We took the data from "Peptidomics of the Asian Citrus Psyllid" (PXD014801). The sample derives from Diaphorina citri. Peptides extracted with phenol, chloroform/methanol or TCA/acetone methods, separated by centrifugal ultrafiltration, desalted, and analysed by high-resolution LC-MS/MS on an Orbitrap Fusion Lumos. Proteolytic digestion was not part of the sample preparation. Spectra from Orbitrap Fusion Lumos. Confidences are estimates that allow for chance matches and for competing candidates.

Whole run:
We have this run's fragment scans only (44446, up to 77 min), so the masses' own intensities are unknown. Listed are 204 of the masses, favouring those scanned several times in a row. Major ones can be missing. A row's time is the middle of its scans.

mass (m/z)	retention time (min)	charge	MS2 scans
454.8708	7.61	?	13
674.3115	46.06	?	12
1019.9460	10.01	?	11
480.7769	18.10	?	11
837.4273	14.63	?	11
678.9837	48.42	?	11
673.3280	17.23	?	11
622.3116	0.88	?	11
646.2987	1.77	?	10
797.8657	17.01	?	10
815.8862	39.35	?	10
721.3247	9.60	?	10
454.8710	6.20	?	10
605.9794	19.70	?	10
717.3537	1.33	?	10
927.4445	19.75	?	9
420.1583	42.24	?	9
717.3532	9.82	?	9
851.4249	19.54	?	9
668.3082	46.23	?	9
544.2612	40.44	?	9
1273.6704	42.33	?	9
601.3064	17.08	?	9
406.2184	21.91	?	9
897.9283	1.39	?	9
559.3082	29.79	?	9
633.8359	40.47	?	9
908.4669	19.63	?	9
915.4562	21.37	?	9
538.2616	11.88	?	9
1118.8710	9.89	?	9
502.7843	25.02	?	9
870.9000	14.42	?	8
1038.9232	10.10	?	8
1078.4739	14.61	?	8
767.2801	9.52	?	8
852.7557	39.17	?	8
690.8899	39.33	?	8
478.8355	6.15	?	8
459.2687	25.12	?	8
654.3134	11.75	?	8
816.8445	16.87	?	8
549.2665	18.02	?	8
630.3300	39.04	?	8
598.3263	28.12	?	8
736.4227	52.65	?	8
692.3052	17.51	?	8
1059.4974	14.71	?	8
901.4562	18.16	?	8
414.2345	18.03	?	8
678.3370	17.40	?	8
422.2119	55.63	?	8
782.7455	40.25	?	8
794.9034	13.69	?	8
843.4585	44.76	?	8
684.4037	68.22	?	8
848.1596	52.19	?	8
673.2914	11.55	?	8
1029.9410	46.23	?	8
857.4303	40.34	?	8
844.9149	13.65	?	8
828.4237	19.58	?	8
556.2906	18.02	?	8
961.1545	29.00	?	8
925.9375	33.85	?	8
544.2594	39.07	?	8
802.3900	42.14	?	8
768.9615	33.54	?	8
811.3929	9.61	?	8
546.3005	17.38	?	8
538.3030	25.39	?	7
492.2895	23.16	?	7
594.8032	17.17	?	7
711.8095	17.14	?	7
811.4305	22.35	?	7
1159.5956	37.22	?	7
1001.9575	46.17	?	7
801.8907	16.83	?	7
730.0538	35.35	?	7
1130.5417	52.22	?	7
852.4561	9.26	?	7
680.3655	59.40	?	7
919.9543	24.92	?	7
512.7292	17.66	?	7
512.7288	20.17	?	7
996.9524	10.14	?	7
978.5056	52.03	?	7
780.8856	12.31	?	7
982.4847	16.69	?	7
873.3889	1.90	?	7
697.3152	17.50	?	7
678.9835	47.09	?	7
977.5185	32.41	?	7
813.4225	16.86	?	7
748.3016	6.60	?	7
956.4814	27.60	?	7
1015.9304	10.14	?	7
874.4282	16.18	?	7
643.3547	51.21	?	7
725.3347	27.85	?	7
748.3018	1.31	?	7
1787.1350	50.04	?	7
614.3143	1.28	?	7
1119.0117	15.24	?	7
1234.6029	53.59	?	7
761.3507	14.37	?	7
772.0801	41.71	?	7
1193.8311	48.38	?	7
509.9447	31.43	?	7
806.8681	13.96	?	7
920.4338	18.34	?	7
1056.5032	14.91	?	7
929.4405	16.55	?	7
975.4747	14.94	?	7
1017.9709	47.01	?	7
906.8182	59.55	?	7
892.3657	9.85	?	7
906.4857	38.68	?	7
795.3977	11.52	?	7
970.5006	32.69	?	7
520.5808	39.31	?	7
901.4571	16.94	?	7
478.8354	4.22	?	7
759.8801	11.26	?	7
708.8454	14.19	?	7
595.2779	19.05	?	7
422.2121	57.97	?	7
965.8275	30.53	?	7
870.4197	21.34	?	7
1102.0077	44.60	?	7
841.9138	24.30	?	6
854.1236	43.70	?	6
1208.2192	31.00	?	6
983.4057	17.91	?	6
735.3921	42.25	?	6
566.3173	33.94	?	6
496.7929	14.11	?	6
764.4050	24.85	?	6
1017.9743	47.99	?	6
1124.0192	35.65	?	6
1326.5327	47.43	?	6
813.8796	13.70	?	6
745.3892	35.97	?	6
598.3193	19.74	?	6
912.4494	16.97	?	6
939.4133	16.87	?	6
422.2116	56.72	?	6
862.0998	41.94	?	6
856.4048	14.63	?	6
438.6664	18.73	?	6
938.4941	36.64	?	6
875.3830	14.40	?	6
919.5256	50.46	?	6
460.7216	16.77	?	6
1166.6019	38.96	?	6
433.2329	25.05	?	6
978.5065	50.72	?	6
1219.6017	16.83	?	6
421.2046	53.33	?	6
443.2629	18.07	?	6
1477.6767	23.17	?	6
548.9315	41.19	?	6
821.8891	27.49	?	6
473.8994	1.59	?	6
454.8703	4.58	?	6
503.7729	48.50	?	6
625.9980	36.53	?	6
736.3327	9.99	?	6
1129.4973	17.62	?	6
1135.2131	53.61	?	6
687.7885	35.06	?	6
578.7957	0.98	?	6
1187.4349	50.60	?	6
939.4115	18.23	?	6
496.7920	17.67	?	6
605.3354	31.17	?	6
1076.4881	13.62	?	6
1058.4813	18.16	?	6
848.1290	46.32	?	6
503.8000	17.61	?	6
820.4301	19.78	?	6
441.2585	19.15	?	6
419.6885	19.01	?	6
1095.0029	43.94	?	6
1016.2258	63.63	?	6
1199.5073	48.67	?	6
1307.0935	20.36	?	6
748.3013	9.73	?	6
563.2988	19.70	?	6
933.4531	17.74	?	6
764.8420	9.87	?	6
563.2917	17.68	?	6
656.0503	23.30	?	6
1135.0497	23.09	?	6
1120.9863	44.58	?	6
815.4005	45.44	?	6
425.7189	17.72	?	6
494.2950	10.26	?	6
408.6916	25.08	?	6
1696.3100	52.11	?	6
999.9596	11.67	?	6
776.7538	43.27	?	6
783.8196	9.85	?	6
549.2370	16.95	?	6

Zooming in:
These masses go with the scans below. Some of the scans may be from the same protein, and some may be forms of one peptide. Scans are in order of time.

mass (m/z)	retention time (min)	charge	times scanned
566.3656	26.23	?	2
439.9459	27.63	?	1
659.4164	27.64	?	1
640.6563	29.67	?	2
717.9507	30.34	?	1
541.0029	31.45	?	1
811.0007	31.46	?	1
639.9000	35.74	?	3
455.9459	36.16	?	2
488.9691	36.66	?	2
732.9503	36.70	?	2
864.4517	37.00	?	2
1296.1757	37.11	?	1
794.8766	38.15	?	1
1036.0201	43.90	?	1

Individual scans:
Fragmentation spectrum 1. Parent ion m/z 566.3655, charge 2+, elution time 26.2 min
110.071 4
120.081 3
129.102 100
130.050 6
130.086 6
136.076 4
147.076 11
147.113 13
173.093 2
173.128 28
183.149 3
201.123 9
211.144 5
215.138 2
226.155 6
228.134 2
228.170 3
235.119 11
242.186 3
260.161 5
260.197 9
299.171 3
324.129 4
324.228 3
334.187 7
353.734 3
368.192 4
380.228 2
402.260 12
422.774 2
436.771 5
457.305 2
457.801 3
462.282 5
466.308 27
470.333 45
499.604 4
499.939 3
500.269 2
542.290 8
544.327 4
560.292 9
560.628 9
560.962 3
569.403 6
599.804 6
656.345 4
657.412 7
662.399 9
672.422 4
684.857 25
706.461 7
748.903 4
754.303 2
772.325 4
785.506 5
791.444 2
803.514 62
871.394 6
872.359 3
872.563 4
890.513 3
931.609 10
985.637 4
Suggested sequence: TVKPHVPLIK, 99%
From: Uncharacterized protein LOC113468189 (LOC113468189, A0A3Q0IWZ0)
Matched peaks: {"y1-18": 129.102, "y7": 803.514, "y4": 470.333, "a2": 173.128, "y8^2": 466.308, "y1": 147.113, "y7^2": 402.260, "int PH": 235.119, "y8": 931.609, "b2": 201.123, "b6": 662.399, "y2": 260.197, "y6": 706.461, "int PHVPLI": 657.412, "int PHV": 334.187, "y5": 569.403, "y1-17": 130.086, "int KP": 226.155, "int VKPH": 462.282, "int PL": 211.144, "b8^2": 436.771, "imm(H)": 110.071, "int PHVPL": 544.327, "int PLI": 324.228, "int VK": 228.170, "y2-18": 242.186, "int PL-28": 183.149, "y6^2": 353.734, "b7^2": 380.228}

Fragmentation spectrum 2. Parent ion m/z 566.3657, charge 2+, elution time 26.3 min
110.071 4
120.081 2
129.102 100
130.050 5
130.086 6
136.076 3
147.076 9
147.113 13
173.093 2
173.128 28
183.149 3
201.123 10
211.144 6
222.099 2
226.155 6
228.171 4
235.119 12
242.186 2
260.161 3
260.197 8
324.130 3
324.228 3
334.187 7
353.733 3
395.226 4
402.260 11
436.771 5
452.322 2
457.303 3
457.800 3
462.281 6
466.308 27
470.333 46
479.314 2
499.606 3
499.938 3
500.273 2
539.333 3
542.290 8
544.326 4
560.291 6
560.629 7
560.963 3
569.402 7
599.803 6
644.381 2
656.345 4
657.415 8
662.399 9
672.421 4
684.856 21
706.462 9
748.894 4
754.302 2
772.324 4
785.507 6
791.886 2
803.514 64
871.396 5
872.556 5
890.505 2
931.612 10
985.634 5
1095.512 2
The same precursor as scan 1 and at about the same time. Shared peaks include scan 1's y4, y5, y6, y6^2, y7, y7^2, y8 and y8^2.
Suggested sequence: TVKPHVPLIK, 99%
From: Uncharacterized protein LOC113468189 (LOC113468189, A0A3Q0IWZ0)
Matched peaks: {"y1-18": 129.102, "y7": 803.514, "y4": 470.333, "a2": 173.128, "y8^2": 466.308, "y1": 147.113, "int PH": 235.119, "y7^2": 402.260, "y8": 931.612, "b2": 201.123, "b6": 662.399, "y6": 706.462, "y2": 260.197, "y5": 569.402, "int PHV": 334.187, "int VKPH": 462.281, "y1-17": 130.086, "int KP": 226.155, "int PL": 211.144, "b8^2": 436.771, "imm(H)": 110.071, "int PHVPL": 544.326, "int VK": 228.171, "int PLI": 324.228, "y6^2": 353.733, "int PL-28": 183.149, "y2-18": 242.186, "b6-18": 644.381, "y4-18": 452.322}

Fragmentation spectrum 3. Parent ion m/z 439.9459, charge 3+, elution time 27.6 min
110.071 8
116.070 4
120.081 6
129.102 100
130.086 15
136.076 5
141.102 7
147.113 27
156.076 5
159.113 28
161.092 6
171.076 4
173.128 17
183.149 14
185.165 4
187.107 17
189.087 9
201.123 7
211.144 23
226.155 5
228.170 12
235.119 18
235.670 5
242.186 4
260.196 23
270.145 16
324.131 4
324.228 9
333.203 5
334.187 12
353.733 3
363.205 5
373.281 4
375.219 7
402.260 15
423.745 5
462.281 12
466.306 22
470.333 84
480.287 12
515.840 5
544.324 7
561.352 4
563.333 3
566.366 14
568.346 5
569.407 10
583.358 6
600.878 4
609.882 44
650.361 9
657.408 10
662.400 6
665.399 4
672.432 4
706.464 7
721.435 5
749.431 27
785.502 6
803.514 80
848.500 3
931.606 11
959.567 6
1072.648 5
Relative to scan 2, this peptide measures about 186.10 Da heavier. The peaks in common include scan 2's y4, y5, y6, y6^2, y7, y7^2, y8 and y8^2. Moved by the same mass: scan 2's b6 to 848.500 (b8 here).
Suggested sequence: VSTVKPHVPLIK, 99%
From: Uncharacterized protein LOC113468189 (LOC113468189, A0A3Q0IWZ0)
Matched peaks: {"y1-18": 129.102, "y4": 470.333, "y7": 803.514, "y11^2": 609.882, "a2": 159.113, "b7": 749.431, "y1": 147.113, "y2": 260.196, "int PL": 211.144, "y8^2": 466.306, "int PH": 235.119, "int TV-28": 173.128, "b2": 187.107, "b3-18": 270.145, "y7^2": 402.260, "y1-17": 130.086, "int PL-28": 183.149, "y10^2": 566.366, "int VK": 228.170, "int VKPH": 462.281, "int PHV": 334.187, "y8": 931.606, "y5": 569.407, "int PHVPLI": 657.408, "int PLI": 324.228, "int ST": 189.087, "imm(H)": 110.071, "y6": 706.464, "b7^2": 375.219, "int TV": 201.123, "int PHVPL": 544.324, "int ST-28": 161.092, "y4^2": 235.670, "y9^2": 515.840, "a7": 721.435, "int KP": 226.155, "y3": 373.281, "int ST-18": 171.076, "y2-18": 242.186, "y11-18^2": 600.878, "y6^2": 353.733, "b8": 848.500}

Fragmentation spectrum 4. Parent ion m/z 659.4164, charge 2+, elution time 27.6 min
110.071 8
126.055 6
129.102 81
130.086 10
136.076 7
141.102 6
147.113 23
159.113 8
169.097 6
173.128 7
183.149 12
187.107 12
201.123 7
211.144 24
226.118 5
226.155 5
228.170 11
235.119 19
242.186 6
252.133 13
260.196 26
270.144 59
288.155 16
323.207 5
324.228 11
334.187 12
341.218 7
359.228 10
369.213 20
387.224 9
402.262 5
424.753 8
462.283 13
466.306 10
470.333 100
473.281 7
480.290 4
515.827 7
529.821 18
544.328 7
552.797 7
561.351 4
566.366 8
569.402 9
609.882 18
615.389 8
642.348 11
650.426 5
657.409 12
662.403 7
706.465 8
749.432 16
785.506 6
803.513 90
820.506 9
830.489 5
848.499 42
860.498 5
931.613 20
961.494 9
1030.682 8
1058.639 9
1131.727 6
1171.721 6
The same neutral mass as scan 3, in a different charge state and at about the same time. Recurring here: scan 3's y5, y6, y7, y7^2, y8, y8^2, y10^2 and y11^2.
Suggested sequence: VSTVKPHVPLIK, 99%
From: Uncharacterized protein LOC113468189 (LOC113468189, A0A3Q0IWZ0)
Matched peaks: {"y4": 470.333, "y7": 803.513, "y1-18": 129.102, "b3-18": 270.144, "b8": 848.499, "y2": 260.196, "int PL": 211.144, "y1": 147.113, "b4-18": 369.213, "y8": 931.613, "int PH": 235.119, "y11^2": 609.882, "b10^2": 529.821, "b7": 749.432, "b3": 288.155, "int VKPH": 462.283, "int PHV": 334.187, "b2": 187.107, "int PL-28": 183.149, "int PHVPLI": 657.409, "int VK": 228.170, "int PLI": 324.228, "y8^2": 466.306, "a4": 359.228, "y1-17": 130.086, "y5": 569.402, "b4": 387.224, "a8": 820.506, "b10": 1058.639, "imm(H)": 110.071, "y10^2": 566.366, "y9": 1030.682, "y6": 706.465, "a2": 159.113, "b8^2": 424.753, "int TV-28": 173.128, "int TV": 201.123, "int PHVPL": 544.328, "b9^2": 473.281, "b11": 1171.721, "y10": 1131.727, "b2-18": 169.097, "y2-18": 242.186, "int KP": 226.155, "y7^2": 402.262, "b8-18": 830.489}

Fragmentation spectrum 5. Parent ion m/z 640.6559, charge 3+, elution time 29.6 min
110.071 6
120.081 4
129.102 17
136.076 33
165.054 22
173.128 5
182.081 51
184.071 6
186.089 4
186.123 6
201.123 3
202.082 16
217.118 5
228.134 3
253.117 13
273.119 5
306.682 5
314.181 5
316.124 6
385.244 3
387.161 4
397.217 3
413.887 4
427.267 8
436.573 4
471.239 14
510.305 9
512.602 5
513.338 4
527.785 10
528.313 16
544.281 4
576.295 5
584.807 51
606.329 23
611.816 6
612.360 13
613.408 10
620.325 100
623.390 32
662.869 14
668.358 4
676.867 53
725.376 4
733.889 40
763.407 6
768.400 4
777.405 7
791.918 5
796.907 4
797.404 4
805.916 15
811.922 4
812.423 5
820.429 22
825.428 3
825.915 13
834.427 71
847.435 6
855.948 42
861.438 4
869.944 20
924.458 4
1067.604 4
Suggested sequence: RARLDEAEINAINSGGAY, 99%
From: Uncharacterized protein LOC113468189 (LOC113468189, A0A3Q0IWZ0)
Matched peaks: {"b11^2": 620.325, "b16^2": 834.427, "b12^2": 676.867, "y1": 182.081, "b10^2": 584.807, "b13^2": 733.889, "imm(Y)": 136.076, "b17^2": 869.944, "int NS": 202.082, "b15^2": 805.916, "b8^2": 471.239, "b16-17^2": 825.915, "y2": 253.117, "b5": 612.360, "b9^2": 527.785, "b14^2": 777.405, "int NSGG": 316.124, "b11-17^2": 611.816, "int NS-18": 184.071, "int SGGA": 273.119, "b10-17^2": 576.295, "b5^2": 306.682, "b15-17^2": 797.404, "b17-17^2": 861.438, "b13-17^2": 725.376, "b12-17^2": 668.358, "b14-18^2": 768.400, "b8-17": 924.458, "b15-18^2": 796.907, "b16-18^2": 825.428, "int IN": 228.134}

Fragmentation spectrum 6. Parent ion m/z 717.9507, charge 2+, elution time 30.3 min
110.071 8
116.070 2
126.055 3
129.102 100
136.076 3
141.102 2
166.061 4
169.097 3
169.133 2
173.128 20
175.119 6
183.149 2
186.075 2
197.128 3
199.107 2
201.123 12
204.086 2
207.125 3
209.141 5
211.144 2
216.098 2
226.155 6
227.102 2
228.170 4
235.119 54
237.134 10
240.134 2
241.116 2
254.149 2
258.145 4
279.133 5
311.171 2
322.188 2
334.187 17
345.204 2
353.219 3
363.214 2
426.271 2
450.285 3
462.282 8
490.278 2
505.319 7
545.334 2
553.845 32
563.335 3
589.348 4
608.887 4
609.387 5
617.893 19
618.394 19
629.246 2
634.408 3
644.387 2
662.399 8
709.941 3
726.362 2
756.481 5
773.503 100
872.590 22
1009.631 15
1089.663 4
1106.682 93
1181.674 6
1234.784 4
Relative to scan 2, this peptide measures about 303.17 Da heavier. Shared peaks include scan 2's b2 and b6. Shifted by that mass, divided by the ion's charge: that scan's y1 to 450.285 (y3 here), y4 to 773.503 (y6 here), y6 to 1009.631 (y8 here), y6^2 to 505.319 (y8^2 here), y7 to 1106.682 (y9 here).
Suggested sequence: TVKPHVPLIKFR, 99%
From: Uncharacterized protein LOC113468189 (LOC113468189, A0A3Q0IWZ0)
Matched peaks: {"y6": 773.503, "y9": 1106.682, "int PH": 235.119, "y9^2": 553.845, "a2": 173.128, "y10^2 M+1": 618.394, "y10^2": 617.893, "int PHV": 334.187, "y8": 1009.631, "b2": 201.123, "int HV": 237.134, "imm(H)": 110.071, "int VKPH": 462.282, "b6": 662.399, "y8^2": 505.319, "int KP": 226.155, "y1": 175.119, "int HV-28": 209.141, "y6-17": 756.481, "y9-17": 1089.663, "y10": 1234.784, "int VK": 228.170, "a6": 634.408, "int VP": 197.128, "b5": 563.335, "int PH-28": 207.125, "y3": 450.285, "b4": 426.271, "int VP-28": 169.133, "int PL-28": 183.149, "int KPH": 363.214, "int PL": 211.144, "y9-17^2": 545.334, "b6-18": 644.387, "y2": 322.188}

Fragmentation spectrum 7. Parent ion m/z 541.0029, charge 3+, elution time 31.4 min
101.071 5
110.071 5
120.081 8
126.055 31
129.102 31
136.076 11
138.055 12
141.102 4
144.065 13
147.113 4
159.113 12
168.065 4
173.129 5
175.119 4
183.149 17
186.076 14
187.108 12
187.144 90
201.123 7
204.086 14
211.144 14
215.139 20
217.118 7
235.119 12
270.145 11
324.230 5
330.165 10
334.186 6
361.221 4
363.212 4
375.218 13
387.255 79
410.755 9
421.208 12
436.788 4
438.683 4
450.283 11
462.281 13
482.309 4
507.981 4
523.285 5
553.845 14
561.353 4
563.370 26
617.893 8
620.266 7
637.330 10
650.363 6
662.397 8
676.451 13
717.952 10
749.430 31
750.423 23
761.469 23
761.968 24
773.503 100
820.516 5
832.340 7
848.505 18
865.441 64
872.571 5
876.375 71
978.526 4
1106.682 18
Against scan 6, the neutral mass is about 186.10 Da heavier. Shared peaks include that scan's y1, y3, y6, y9, y9^2 and y10^2. Shifted by that mass: that scan's b5 to 749.430 (b7 here), b6 to 848.505 (b8 here).
Suggested sequence: VSTVKPHVPLIKFR, 99%
From: Uncharacterized protein LOC113468189 (LOC113468189, A0A3Q0IWZ0)
Matched peaks: {"y6": 773.503, "y6^2": 387.255, "b7": 749.430, "y4": 563.370, "y13^2 M+1": 761.968, "y13^2": 761.469, "b8": 848.505, "y9": 1106.682, "int PL-28": 183.149, "y9^2": 553.845, "int PL": 211.144, "y5": 676.451, "int VKPH": 462.281, "b7^2": 375.218, "int PH": 235.119, "b2": 187.108, "a2": 159.113, "b3-18": 270.145, "y3": 450.283, "y12^2": 717.952, "imm(F)": 120.081, "y10^2": 617.893, "int TV": 201.123, "int PHV": 334.186, "y7": 872.571, "imm(H)": 110.071, "int PLI": 324.230, "int TV-28": 173.129, "y1": 175.119, "y13^3": 507.981, "y7^2": 436.788, "int KPH": 363.212}

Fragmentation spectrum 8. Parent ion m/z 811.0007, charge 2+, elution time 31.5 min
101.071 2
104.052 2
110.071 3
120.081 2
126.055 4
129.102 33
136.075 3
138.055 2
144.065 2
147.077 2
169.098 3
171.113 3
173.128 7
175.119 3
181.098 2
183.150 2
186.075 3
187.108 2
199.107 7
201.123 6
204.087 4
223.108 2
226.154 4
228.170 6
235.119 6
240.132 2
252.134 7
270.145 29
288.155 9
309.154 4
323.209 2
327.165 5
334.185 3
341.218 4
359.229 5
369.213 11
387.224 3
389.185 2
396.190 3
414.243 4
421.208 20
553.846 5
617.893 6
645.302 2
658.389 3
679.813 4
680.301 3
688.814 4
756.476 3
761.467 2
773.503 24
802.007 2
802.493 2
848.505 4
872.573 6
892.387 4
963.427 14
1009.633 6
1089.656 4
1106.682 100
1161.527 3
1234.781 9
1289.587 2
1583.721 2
The same neutral mass as scan 7, in a different charge state and at about the same time. Recurring here: scan 7's b8, y1, y6, y7, y9, y9^2, y10^2 and y13^2.
Suggested sequence: VSTVKPHVPLIKFR, 99%
From: Uncharacterized protein LOC113468189 (LOC113468189, A0A3Q0IWZ0)
Matched peaks: {"y9": 1106.682, "b3-18": 270.145, "y6": 773.503, "b4-18": 369.213, "y10": 1234.781, "b3": 288.155, "int TV-28": 173.128, "y10^2": 617.893, "y8": 1009.633, "y7": 872.573, "int VK": 228.170, "int PH": 235.119, "int TV": 201.123, "a4": 359.229, "y9^2": 553.846, "y9-17": 1089.656, "int KP": 226.154, "b8": 848.505, "b4": 387.224, "b2-18": 169.098, "imm(H)": 110.071, "y1": 175.119, "int PHV": 334.185, "y6-17": 756.476, "b2": 187.108, "p-17^2": 802.493, "imm(F)": 120.081, "y13^2": 761.467}

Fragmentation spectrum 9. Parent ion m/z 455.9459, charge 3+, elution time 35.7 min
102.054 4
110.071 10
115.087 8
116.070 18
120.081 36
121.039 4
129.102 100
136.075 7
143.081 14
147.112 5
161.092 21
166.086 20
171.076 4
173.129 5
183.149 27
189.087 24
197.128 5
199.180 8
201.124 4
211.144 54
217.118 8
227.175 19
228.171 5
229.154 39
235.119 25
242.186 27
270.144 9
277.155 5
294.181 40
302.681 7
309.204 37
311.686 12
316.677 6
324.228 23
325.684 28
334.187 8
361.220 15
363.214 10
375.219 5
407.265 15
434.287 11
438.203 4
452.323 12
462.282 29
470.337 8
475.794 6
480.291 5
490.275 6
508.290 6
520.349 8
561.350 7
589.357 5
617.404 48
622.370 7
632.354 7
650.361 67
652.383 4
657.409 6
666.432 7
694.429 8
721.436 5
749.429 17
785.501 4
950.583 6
Suggested sequence: STVKPHVPLIKF, 99%
From: Uncharacterized protein LOC113468189 (LOC113468189, A0A3Q0IWZ0)
Matched peaks: {"b6": 650.361, "int PL": 211.144, "y5": 617.404, "y2": 294.181, "y5^2": 309.204, "imm(F)": 120.081, "int VKPH": 462.282, "b6^2": 325.684, "int PL-28": 183.149, "int IK": 242.186, "int PH": 235.119, "b2": 189.087, "int PLI": 324.228, "a2": 161.092, "y1": 166.086, "int LI": 227.175, "b7": 749.429, "y3": 407.265, "int PLIK": 452.323, "int KPH": 363.214, "imm(H)": 110.071, "b3-18": 270.144, "int LI-28": 199.180, "int PHV": 334.187, "y4": 520.349, "a6": 622.370, "b6-18": 632.354, "b6-18^2": 316.677, "int PHVPLI": 657.409, "y8": 950.583, "y8^2": 475.794, "y2-17": 277.155, "int VK": 228.171, "a7": 721.436, "b7^2": 375.219, "int TV-28": 173.129, "b9^2": 480.291, "int VP": 197.128, "b2-18": 171.076, "int TV": 201.124}

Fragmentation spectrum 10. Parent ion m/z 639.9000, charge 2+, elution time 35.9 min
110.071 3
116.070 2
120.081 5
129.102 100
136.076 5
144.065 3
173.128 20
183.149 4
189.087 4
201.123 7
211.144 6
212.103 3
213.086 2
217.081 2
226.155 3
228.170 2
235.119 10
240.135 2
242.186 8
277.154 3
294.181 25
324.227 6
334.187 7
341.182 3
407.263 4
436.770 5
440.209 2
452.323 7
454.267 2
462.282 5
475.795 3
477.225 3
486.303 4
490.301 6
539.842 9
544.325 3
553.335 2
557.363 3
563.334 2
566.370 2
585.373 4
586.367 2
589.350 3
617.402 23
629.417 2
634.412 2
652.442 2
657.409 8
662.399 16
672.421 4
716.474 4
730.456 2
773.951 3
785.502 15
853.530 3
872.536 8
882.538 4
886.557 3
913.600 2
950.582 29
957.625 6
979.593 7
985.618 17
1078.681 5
Against scan 9, the neutral mass is about 87.03 Da lighter. The peaks in common include that scan's y2, y3, y5, y8 and y8^2. Moved by the same mass, divided by the ion's charge: that scan's b6 to 563.334 (b5 here), b7 to 662.399 (b6 here), b9^2 to 436.770 (b8^2 here).
Suggested sequence: TVKPHVPLIKF, 99%
From: Uncharacterized protein LOC113468189 (LOC113468189, A0A3Q0IWZ0)
Matched peaks: {"y8": 950.582, "y2": 294.181, "y5": 617.402, "a2": 173.128, "b9": 985.618, "b6": 662.399, "int PH": 235.119, "y9^2": 539.842, "int PHVPLI": 657.409, "int IK": 242.186, "b8": 872.536, "b2": 201.123, "int PHV": 334.187, "int PLIK": 452.323, "int PL": 211.144, "int PLI": 324.227, "a9": 957.625, "b8^2": 436.770, "imm(F)": 120.081, "y9": 1078.681, "int VKPH": 462.282, "y3": 407.263, "int PL-28": 183.149, "y6": 716.474, "int PHVPL": 544.325, "y8^2": 475.795, "imm(H)": 110.071, "int KP": 226.155, "y7": 853.530, "y2-17": 277.154, "b10^2": 557.363, "int VK": 228.170, "b5": 563.334}

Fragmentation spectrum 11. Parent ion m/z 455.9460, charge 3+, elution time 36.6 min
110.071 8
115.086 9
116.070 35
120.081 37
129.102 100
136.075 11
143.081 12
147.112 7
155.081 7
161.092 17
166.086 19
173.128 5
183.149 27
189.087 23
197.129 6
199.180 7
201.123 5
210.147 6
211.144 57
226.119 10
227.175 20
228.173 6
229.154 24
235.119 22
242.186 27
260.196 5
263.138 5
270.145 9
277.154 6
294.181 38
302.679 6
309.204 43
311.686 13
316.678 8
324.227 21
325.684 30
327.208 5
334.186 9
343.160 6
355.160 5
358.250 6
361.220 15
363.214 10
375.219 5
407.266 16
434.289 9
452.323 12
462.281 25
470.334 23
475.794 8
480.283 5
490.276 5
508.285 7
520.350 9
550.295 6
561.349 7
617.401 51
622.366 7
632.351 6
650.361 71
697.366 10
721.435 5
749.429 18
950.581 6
Same precursor as scan 9. The peaks in common include scan 9's y1, y2, y3, y4, y5, y5^2, y8 and y8^2.
Suggested sequence: STVKPHVPLIKF, 99%
From: Uncharacterized protein LOC113468189 (LOC113468189, A0A3Q0IWZ0)
Matched peaks: {"b6": 650.361, "int PL": 211.144, "y5": 617.401, "y5^2": 309.204, "y2": 294.181, "imm(F)": 120.081, "b6^2": 325.684, "int IK": 242.186, "int PL-28": 183.149, "int VKPH": 462.281, "b2": 189.087, "int PH": 235.119, "int PLI": 324.227, "int LI": 227.175, "y1": 166.086, "b7": 749.429, "a2": 161.092, "y3": 407.266, "int PLIK": 452.323, "int KPH": 363.214, "int PHV": 334.186, "b3-18": 270.145, "y4": 520.350, "y8^2": 475.794, "b6-18^2": 316.678, "imm(H)": 110.071, "a6": 622.366, "int LI-28": 199.180, "y8": 950.581, "b6-18": 632.351, "int VP": 197.129, "y2-17": 277.154, "b9^2": 480.283, "int TV": 201.123, "b7^2": 375.219, "int TV-28": 173.128, "a7": 721.435}

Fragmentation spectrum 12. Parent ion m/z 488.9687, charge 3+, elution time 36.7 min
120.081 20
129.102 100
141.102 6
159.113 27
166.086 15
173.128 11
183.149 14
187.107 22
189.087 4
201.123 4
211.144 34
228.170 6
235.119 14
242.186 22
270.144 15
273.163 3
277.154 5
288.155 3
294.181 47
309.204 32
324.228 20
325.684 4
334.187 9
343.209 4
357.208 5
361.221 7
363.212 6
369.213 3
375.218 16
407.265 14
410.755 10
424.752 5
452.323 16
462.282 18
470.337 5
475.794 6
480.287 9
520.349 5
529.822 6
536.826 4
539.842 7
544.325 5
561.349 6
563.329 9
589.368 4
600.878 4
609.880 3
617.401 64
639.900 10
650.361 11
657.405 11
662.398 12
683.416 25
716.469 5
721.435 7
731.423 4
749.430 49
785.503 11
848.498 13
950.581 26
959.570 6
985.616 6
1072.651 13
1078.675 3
Relative to scan 11, this peptide measures about 99.07 Da heavier. Recurring here: scan 11's y1, y2, y3, y4, y5, y5^2, y8 and y8^2. Shifted by that mass, divided by the ion's charge: scan 11's b2 to 288.155 (b3 here), b6 to 749.430 (b7 here), b6^2 to 375.218 (b7^2 here), b7 to 848.498 (b8 here), b7^2 to 424.752 (b8^2 here).
Suggested sequence: VSTVKPHVPLIKF, 99%
From: Uncharacterized protein LOC113468189 (LOC113468189, A0A3Q0IWZ0)
Matched peaks: {"y5": 617.401, "b7": 749.430, "y2": 294.181, "int PL": 211.144, "y5^2": 309.204, "a2": 159.113, "y8": 950.581, "y12^2": 683.416, "b2": 187.107, "int IK": 242.186, "int PLI": 324.228, "imm(F)": 120.081, "int VKPH": 462.282, "b7^2": 375.218, "int PLIK": 452.323, "b3-18": 270.144, "y1": 166.086, "int PH": 235.119, "y3": 407.265, "int PL-28": 183.149, "b8": 848.498, "int PHVPLI": 657.405, "int TV-28": 173.128, "y11^2": 639.900, "int PHV": 334.187, "a7": 721.435, "y9^2": 539.842, "int VK": 228.170, "int KPH": 363.212, "y8^2": 475.794, "b10^2": 529.822, "y4": 520.349, "b8^2": 424.752, "y2-17": 277.154, "int PHVPL": 544.325, "y6": 716.469, "int ST": 189.087, "int TV": 201.123, "b7-18": 731.423, "b4-18": 369.213, "y9": 1078.675, "b3": 288.155}

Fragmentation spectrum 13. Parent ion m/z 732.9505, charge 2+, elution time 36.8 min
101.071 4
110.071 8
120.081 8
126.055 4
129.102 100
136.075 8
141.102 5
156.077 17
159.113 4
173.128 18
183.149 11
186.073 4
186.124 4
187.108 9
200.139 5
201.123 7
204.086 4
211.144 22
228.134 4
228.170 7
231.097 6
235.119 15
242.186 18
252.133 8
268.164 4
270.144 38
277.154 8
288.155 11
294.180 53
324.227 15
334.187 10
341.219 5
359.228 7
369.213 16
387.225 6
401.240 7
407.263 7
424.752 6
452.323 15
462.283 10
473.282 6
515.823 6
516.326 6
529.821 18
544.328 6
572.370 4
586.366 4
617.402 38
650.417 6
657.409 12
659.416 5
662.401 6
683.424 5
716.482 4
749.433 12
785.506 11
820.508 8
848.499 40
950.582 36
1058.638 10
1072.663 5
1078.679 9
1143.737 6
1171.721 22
The same neutral mass as scan 12, in a different charge state and at about the same time. Recurring here: that scan's b10^2, y2, y3, y5, y6, y8, y9 and y12^2.
Suggested sequence: VSTVKPHVPLIKF, 99%
From: Uncharacterized protein LOC113468189 (LOC113468189, A0A3Q0IWZ0)
Matched peaks: {"y2": 294.180, "b8": 848.499, "y5": 617.402, "b3-18": 270.144, "y8": 950.582, "int PL": 211.144, "b11": 1171.721, "int TV-28": 173.128, "b10^2": 529.821, "int IK": 242.186, "b4-18": 369.213, "int PH": 235.119, "int PLIK": 452.323, "int PLI": 324.227, "int PHVPLI": 657.409, "b7": 749.433, "b3": 288.155, "int PL-28": 183.149, "b10": 1058.638, "int PHV": 334.187, "int VKPH": 462.283, "b2": 187.108, "y9": 1078.679, "imm(H)": 110.071, "y2-17": 277.154, "a8": 820.508, "imm(F)": 120.081, "y3": 407.263, "int VK": 228.170, "int TV": 201.123, "a4": 359.228, "b12^2": 650.417, "b4": 387.225, "int PHVPL": 544.328, "b9^2": 473.282, "b8^2": 424.752, "y12^2": 683.424, "a2": 159.113, "y6": 716.482, "b11^2": 586.366}

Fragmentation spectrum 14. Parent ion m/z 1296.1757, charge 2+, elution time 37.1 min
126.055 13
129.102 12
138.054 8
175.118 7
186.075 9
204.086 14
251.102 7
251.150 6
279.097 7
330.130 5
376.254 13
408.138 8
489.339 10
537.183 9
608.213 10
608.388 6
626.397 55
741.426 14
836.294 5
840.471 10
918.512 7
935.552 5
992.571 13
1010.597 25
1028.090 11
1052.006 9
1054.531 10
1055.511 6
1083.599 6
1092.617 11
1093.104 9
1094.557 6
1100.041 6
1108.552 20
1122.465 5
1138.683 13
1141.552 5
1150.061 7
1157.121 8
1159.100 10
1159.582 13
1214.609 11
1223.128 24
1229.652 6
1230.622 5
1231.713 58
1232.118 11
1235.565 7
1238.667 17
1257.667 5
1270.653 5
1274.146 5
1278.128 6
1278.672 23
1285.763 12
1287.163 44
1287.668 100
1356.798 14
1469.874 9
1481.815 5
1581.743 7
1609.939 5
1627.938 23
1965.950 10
Suggested sequence: DYEEANNKGTLAFKGLVDHLTKK, 99%
From: Glutathione S-transferase GST-7 (GST-7, A0A482LU55)
Matched peaks: {"p-17^2": 1287.668, "y5": 626.397, "p-18^2": 1287.163, "y9": 1010.597, "b22^2": 1223.128, "y15": 1627.938, "b20^2": 1108.552, "y22^2": 1238.667, "y12": 1356.798, "y6": 741.426, "y10": 1138.683, "y18^2": 992.571, "y3": 376.254, "y1-18": 129.102, "y11": 1285.763, "y20^2": 1092.617, "y19^2": 1028.090, "b22-17^2": 1214.609, "b5": 608.213, "b18": 1965.950, "y4": 489.339, "y13": 1469.874, "b19^2": 1052.006, "b4": 537.183, "y21^2": 1157.121, "b3": 408.138, "b14": 1581.743, "b21-18^2": 1150.061, "b2": 279.097, "a2": 251.102, "b11": 1235.565, "b20-17^2": 1100.041, "y22-18^2": 1229.652, "int HL": 251.150, "y20-18^2": 1083.599, "y5-18": 608.388, "b7": 836.294, "int EEA": 330.130, "y15-18": 1609.939, "y17^2": 935.552, "b10": 1122.465}

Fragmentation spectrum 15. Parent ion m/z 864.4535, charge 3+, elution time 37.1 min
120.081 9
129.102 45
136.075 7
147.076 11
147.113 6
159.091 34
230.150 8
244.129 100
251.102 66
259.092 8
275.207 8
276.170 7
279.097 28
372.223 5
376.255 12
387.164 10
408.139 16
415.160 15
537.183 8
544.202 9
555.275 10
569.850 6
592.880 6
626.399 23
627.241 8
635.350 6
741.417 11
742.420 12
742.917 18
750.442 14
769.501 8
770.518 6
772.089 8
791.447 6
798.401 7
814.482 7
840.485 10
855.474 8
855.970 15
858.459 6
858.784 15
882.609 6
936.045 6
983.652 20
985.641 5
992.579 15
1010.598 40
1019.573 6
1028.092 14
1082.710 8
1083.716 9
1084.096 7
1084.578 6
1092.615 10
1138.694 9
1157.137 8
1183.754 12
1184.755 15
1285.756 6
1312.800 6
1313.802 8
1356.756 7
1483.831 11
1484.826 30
Same neutral mass as scan 14, at another charge and at about the same time. Shared peaks include scan 14's y6, y9, y10, y11, y18^2, y19^2, y20^2 and y21^2.
Suggested sequence: DYEEANNKGTLAFKGLVDHLTKK, 99%
From: Glutathione S-transferase GST-7 (GST-7, A0A482LU55)
Matched peaks: {"a2": 251.102, "y1-18": 129.102, "y9": 1010.598, "b2": 279.097, "y5": 626.399, "b3": 408.139, "y18^2": 992.579, "p-17^3": 858.784, "y19^2": 1028.092, "y3": 376.255, "y6": 741.417, "y7": 840.485, "y20^2": 1092.615, "imm(F)": 120.081, "y10": 1138.694, "b4": 537.183, "y2": 275.207, "y21^2": 1157.137, "imm(Y)": 136.075, "y20-17^2": 1084.096, "y15^2": 814.482, "y1": 147.113, "y10^2": 569.850, "p-18^3": 858.459, "y19-17^2": 1019.573, "y11": 1285.756}

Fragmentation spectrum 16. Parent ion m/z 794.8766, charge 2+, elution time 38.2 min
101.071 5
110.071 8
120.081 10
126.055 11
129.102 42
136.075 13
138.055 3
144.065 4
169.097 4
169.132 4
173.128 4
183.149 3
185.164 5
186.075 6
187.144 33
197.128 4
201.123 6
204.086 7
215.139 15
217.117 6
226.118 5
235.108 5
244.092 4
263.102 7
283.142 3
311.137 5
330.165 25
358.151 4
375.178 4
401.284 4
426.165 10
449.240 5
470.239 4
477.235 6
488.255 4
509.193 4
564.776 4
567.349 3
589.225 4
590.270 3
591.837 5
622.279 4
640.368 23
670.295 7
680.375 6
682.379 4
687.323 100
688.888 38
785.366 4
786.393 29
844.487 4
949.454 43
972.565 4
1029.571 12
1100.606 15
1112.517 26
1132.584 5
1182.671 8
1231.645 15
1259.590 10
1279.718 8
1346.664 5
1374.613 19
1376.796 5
Suggested sequence: TIDFYYVPGSAPCR, 99%
From: Glutathione S-transferase GST-7 (GST-7, A0A482LU55)
Matched peaks: {"y7": 687.323, "y9": 949.454, "a2": 187.144, "y8": 786.393, "y10": 1112.517, "b3": 330.165, "y12": 1374.613, "b2": 215.139, "imm(Y)": 136.075, "y11": 1259.590, "imm(F)": 120.081, "int DFY": 426.165, "y7-17": 670.295, "int DF": 263.102, "b4": 477.235, "a4": 449.240, "int FY": 311.137, "int DF-28": 235.108, "b2-18": 197.128, "y3-17": 358.151, "int DFYY": 589.225, "int AP": 169.097, "y3": 375.178, "int FY-28": 283.142, "y6": 590.270}

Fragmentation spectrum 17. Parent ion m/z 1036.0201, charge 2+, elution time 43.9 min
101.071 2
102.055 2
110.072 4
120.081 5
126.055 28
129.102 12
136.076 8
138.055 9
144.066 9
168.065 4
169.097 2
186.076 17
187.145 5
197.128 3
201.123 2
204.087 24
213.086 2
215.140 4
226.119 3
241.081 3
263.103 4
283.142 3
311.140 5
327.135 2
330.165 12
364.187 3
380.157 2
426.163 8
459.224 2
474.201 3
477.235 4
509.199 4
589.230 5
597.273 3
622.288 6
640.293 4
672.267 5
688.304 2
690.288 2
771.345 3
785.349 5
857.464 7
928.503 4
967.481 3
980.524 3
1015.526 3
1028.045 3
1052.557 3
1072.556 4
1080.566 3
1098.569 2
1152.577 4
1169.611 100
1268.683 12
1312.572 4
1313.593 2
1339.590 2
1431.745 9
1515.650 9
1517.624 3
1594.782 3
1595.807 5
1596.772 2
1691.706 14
Relative to scan 16, the neutral mass is about 482.29 Da heavier. Shared peaks include that scan's b2, b3 and b4. Shifted by that mass: that scan's y3 to 857.464 (y8 here), y6 to 1072.556 (y11 here), y7 to 1169.611 (y12 here), y8 to 1268.683 (y13 here), y9 to 1431.745 (y14 here).
Suggested sequence: TIDFYYVPGSAPCRAVQLA, 99%
From: Glutathione S-transferase GST-7 (GST-7, A0A482LU55)
Matched peaks: {"y12": 1169.611, "y13": 1268.683, "b3": 330.165, "y14": 1431.745, "int DFY": 426.163, "imm(Y)": 136.076, "y8": 857.464, "b5-18": 622.288, "b6-18": 785.349, "a2": 187.145, "imm(F)": 120.081, "int FY": 311.140, "int DFYY": 589.230, "y12-17": 1152.577, "b4": 477.235, "int DF": 263.103, "b2": 215.140, "b5": 640.293, "y9": 928.503, "y11": 1072.556, "int FYY": 474.201, "y15": 1594.782, "y10": 1015.526, "int FY-28": 283.142, "b2-18": 197.128, "int AP": 169.097, "imm(Q)": 101.071, "int YY": 327.135, "b4-18": 459.224}

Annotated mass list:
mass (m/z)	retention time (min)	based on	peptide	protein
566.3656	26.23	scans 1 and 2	TVKPHVPLIK	Uncharacterized protein LOC113468189 (A0A3Q0IWZ0)
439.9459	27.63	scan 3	VSTVKPHVPLIK	Uncharacterized protein LOC113468189 (A0A3Q0IWZ0)
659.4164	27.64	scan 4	VSTVKPHVPLIK	Uncharacterized protein LOC113468189 (A0A3Q0IWZ0)
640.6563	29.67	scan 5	RARLDEAEINAINSGGAY	Uncharacterized protein LOC113468189 (A0A3Q0IWZ0)
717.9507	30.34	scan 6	TVKPHVPLIKFR	Uncharacterized protein LOC113468189 (A0A3Q0IWZ0)
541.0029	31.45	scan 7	VSTVKPHVPLIKFR	Uncharacterized protein LOC113468189 (A0A3Q0IWZ0)
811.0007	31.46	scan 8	VSTVKPHVPLIKFR	Uncharacterized protein LOC113468189 (A0A3Q0IWZ0)
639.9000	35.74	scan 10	TVKPHVPLIKF	Uncharacterized protein LOC113468189 (A0A3Q0IWZ0)
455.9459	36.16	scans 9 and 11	STVKPHVPLIKF	Uncharacterized protein LOC113468189 (A0A3Q0IWZ0)
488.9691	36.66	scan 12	VSTVKPHVPLIKF	Uncharacterized protein LOC113468189 (A0A3Q0IWZ0)
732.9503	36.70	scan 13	VSTVKPHVPLIKF	Uncharacterized protein LOC113468189 (A0A3Q0IWZ0)
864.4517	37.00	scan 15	DYEEANNKGTLAFKGLVDHLTKK	GST-7
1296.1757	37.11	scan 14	DYEEANNKGTLAFKGLVDHLTKK	GST-7
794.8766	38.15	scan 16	TIDFYYVPGSAPCR	GST-7
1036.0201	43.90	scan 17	TIDFYYVPGSAPCRAVQLA	GST-7

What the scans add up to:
- Scans 1, 2, 3, 4, 5, 6, 7, 8, 9, 10, 11, 12 and 13: 8 peptides of Uncharacterized protein LOC113468189 (LOC113468189, A0A3Q0IWZ0). These scans cover residues 10-23 and 62-79 of its 79 residues.
- Scans 14, 15, 16 and 17: 3 peptides of Glutathione S-transferase GST-7 (GST-7, A0A482LU55). These scans cover residues 2-20 and 194-216 of its 216 residues.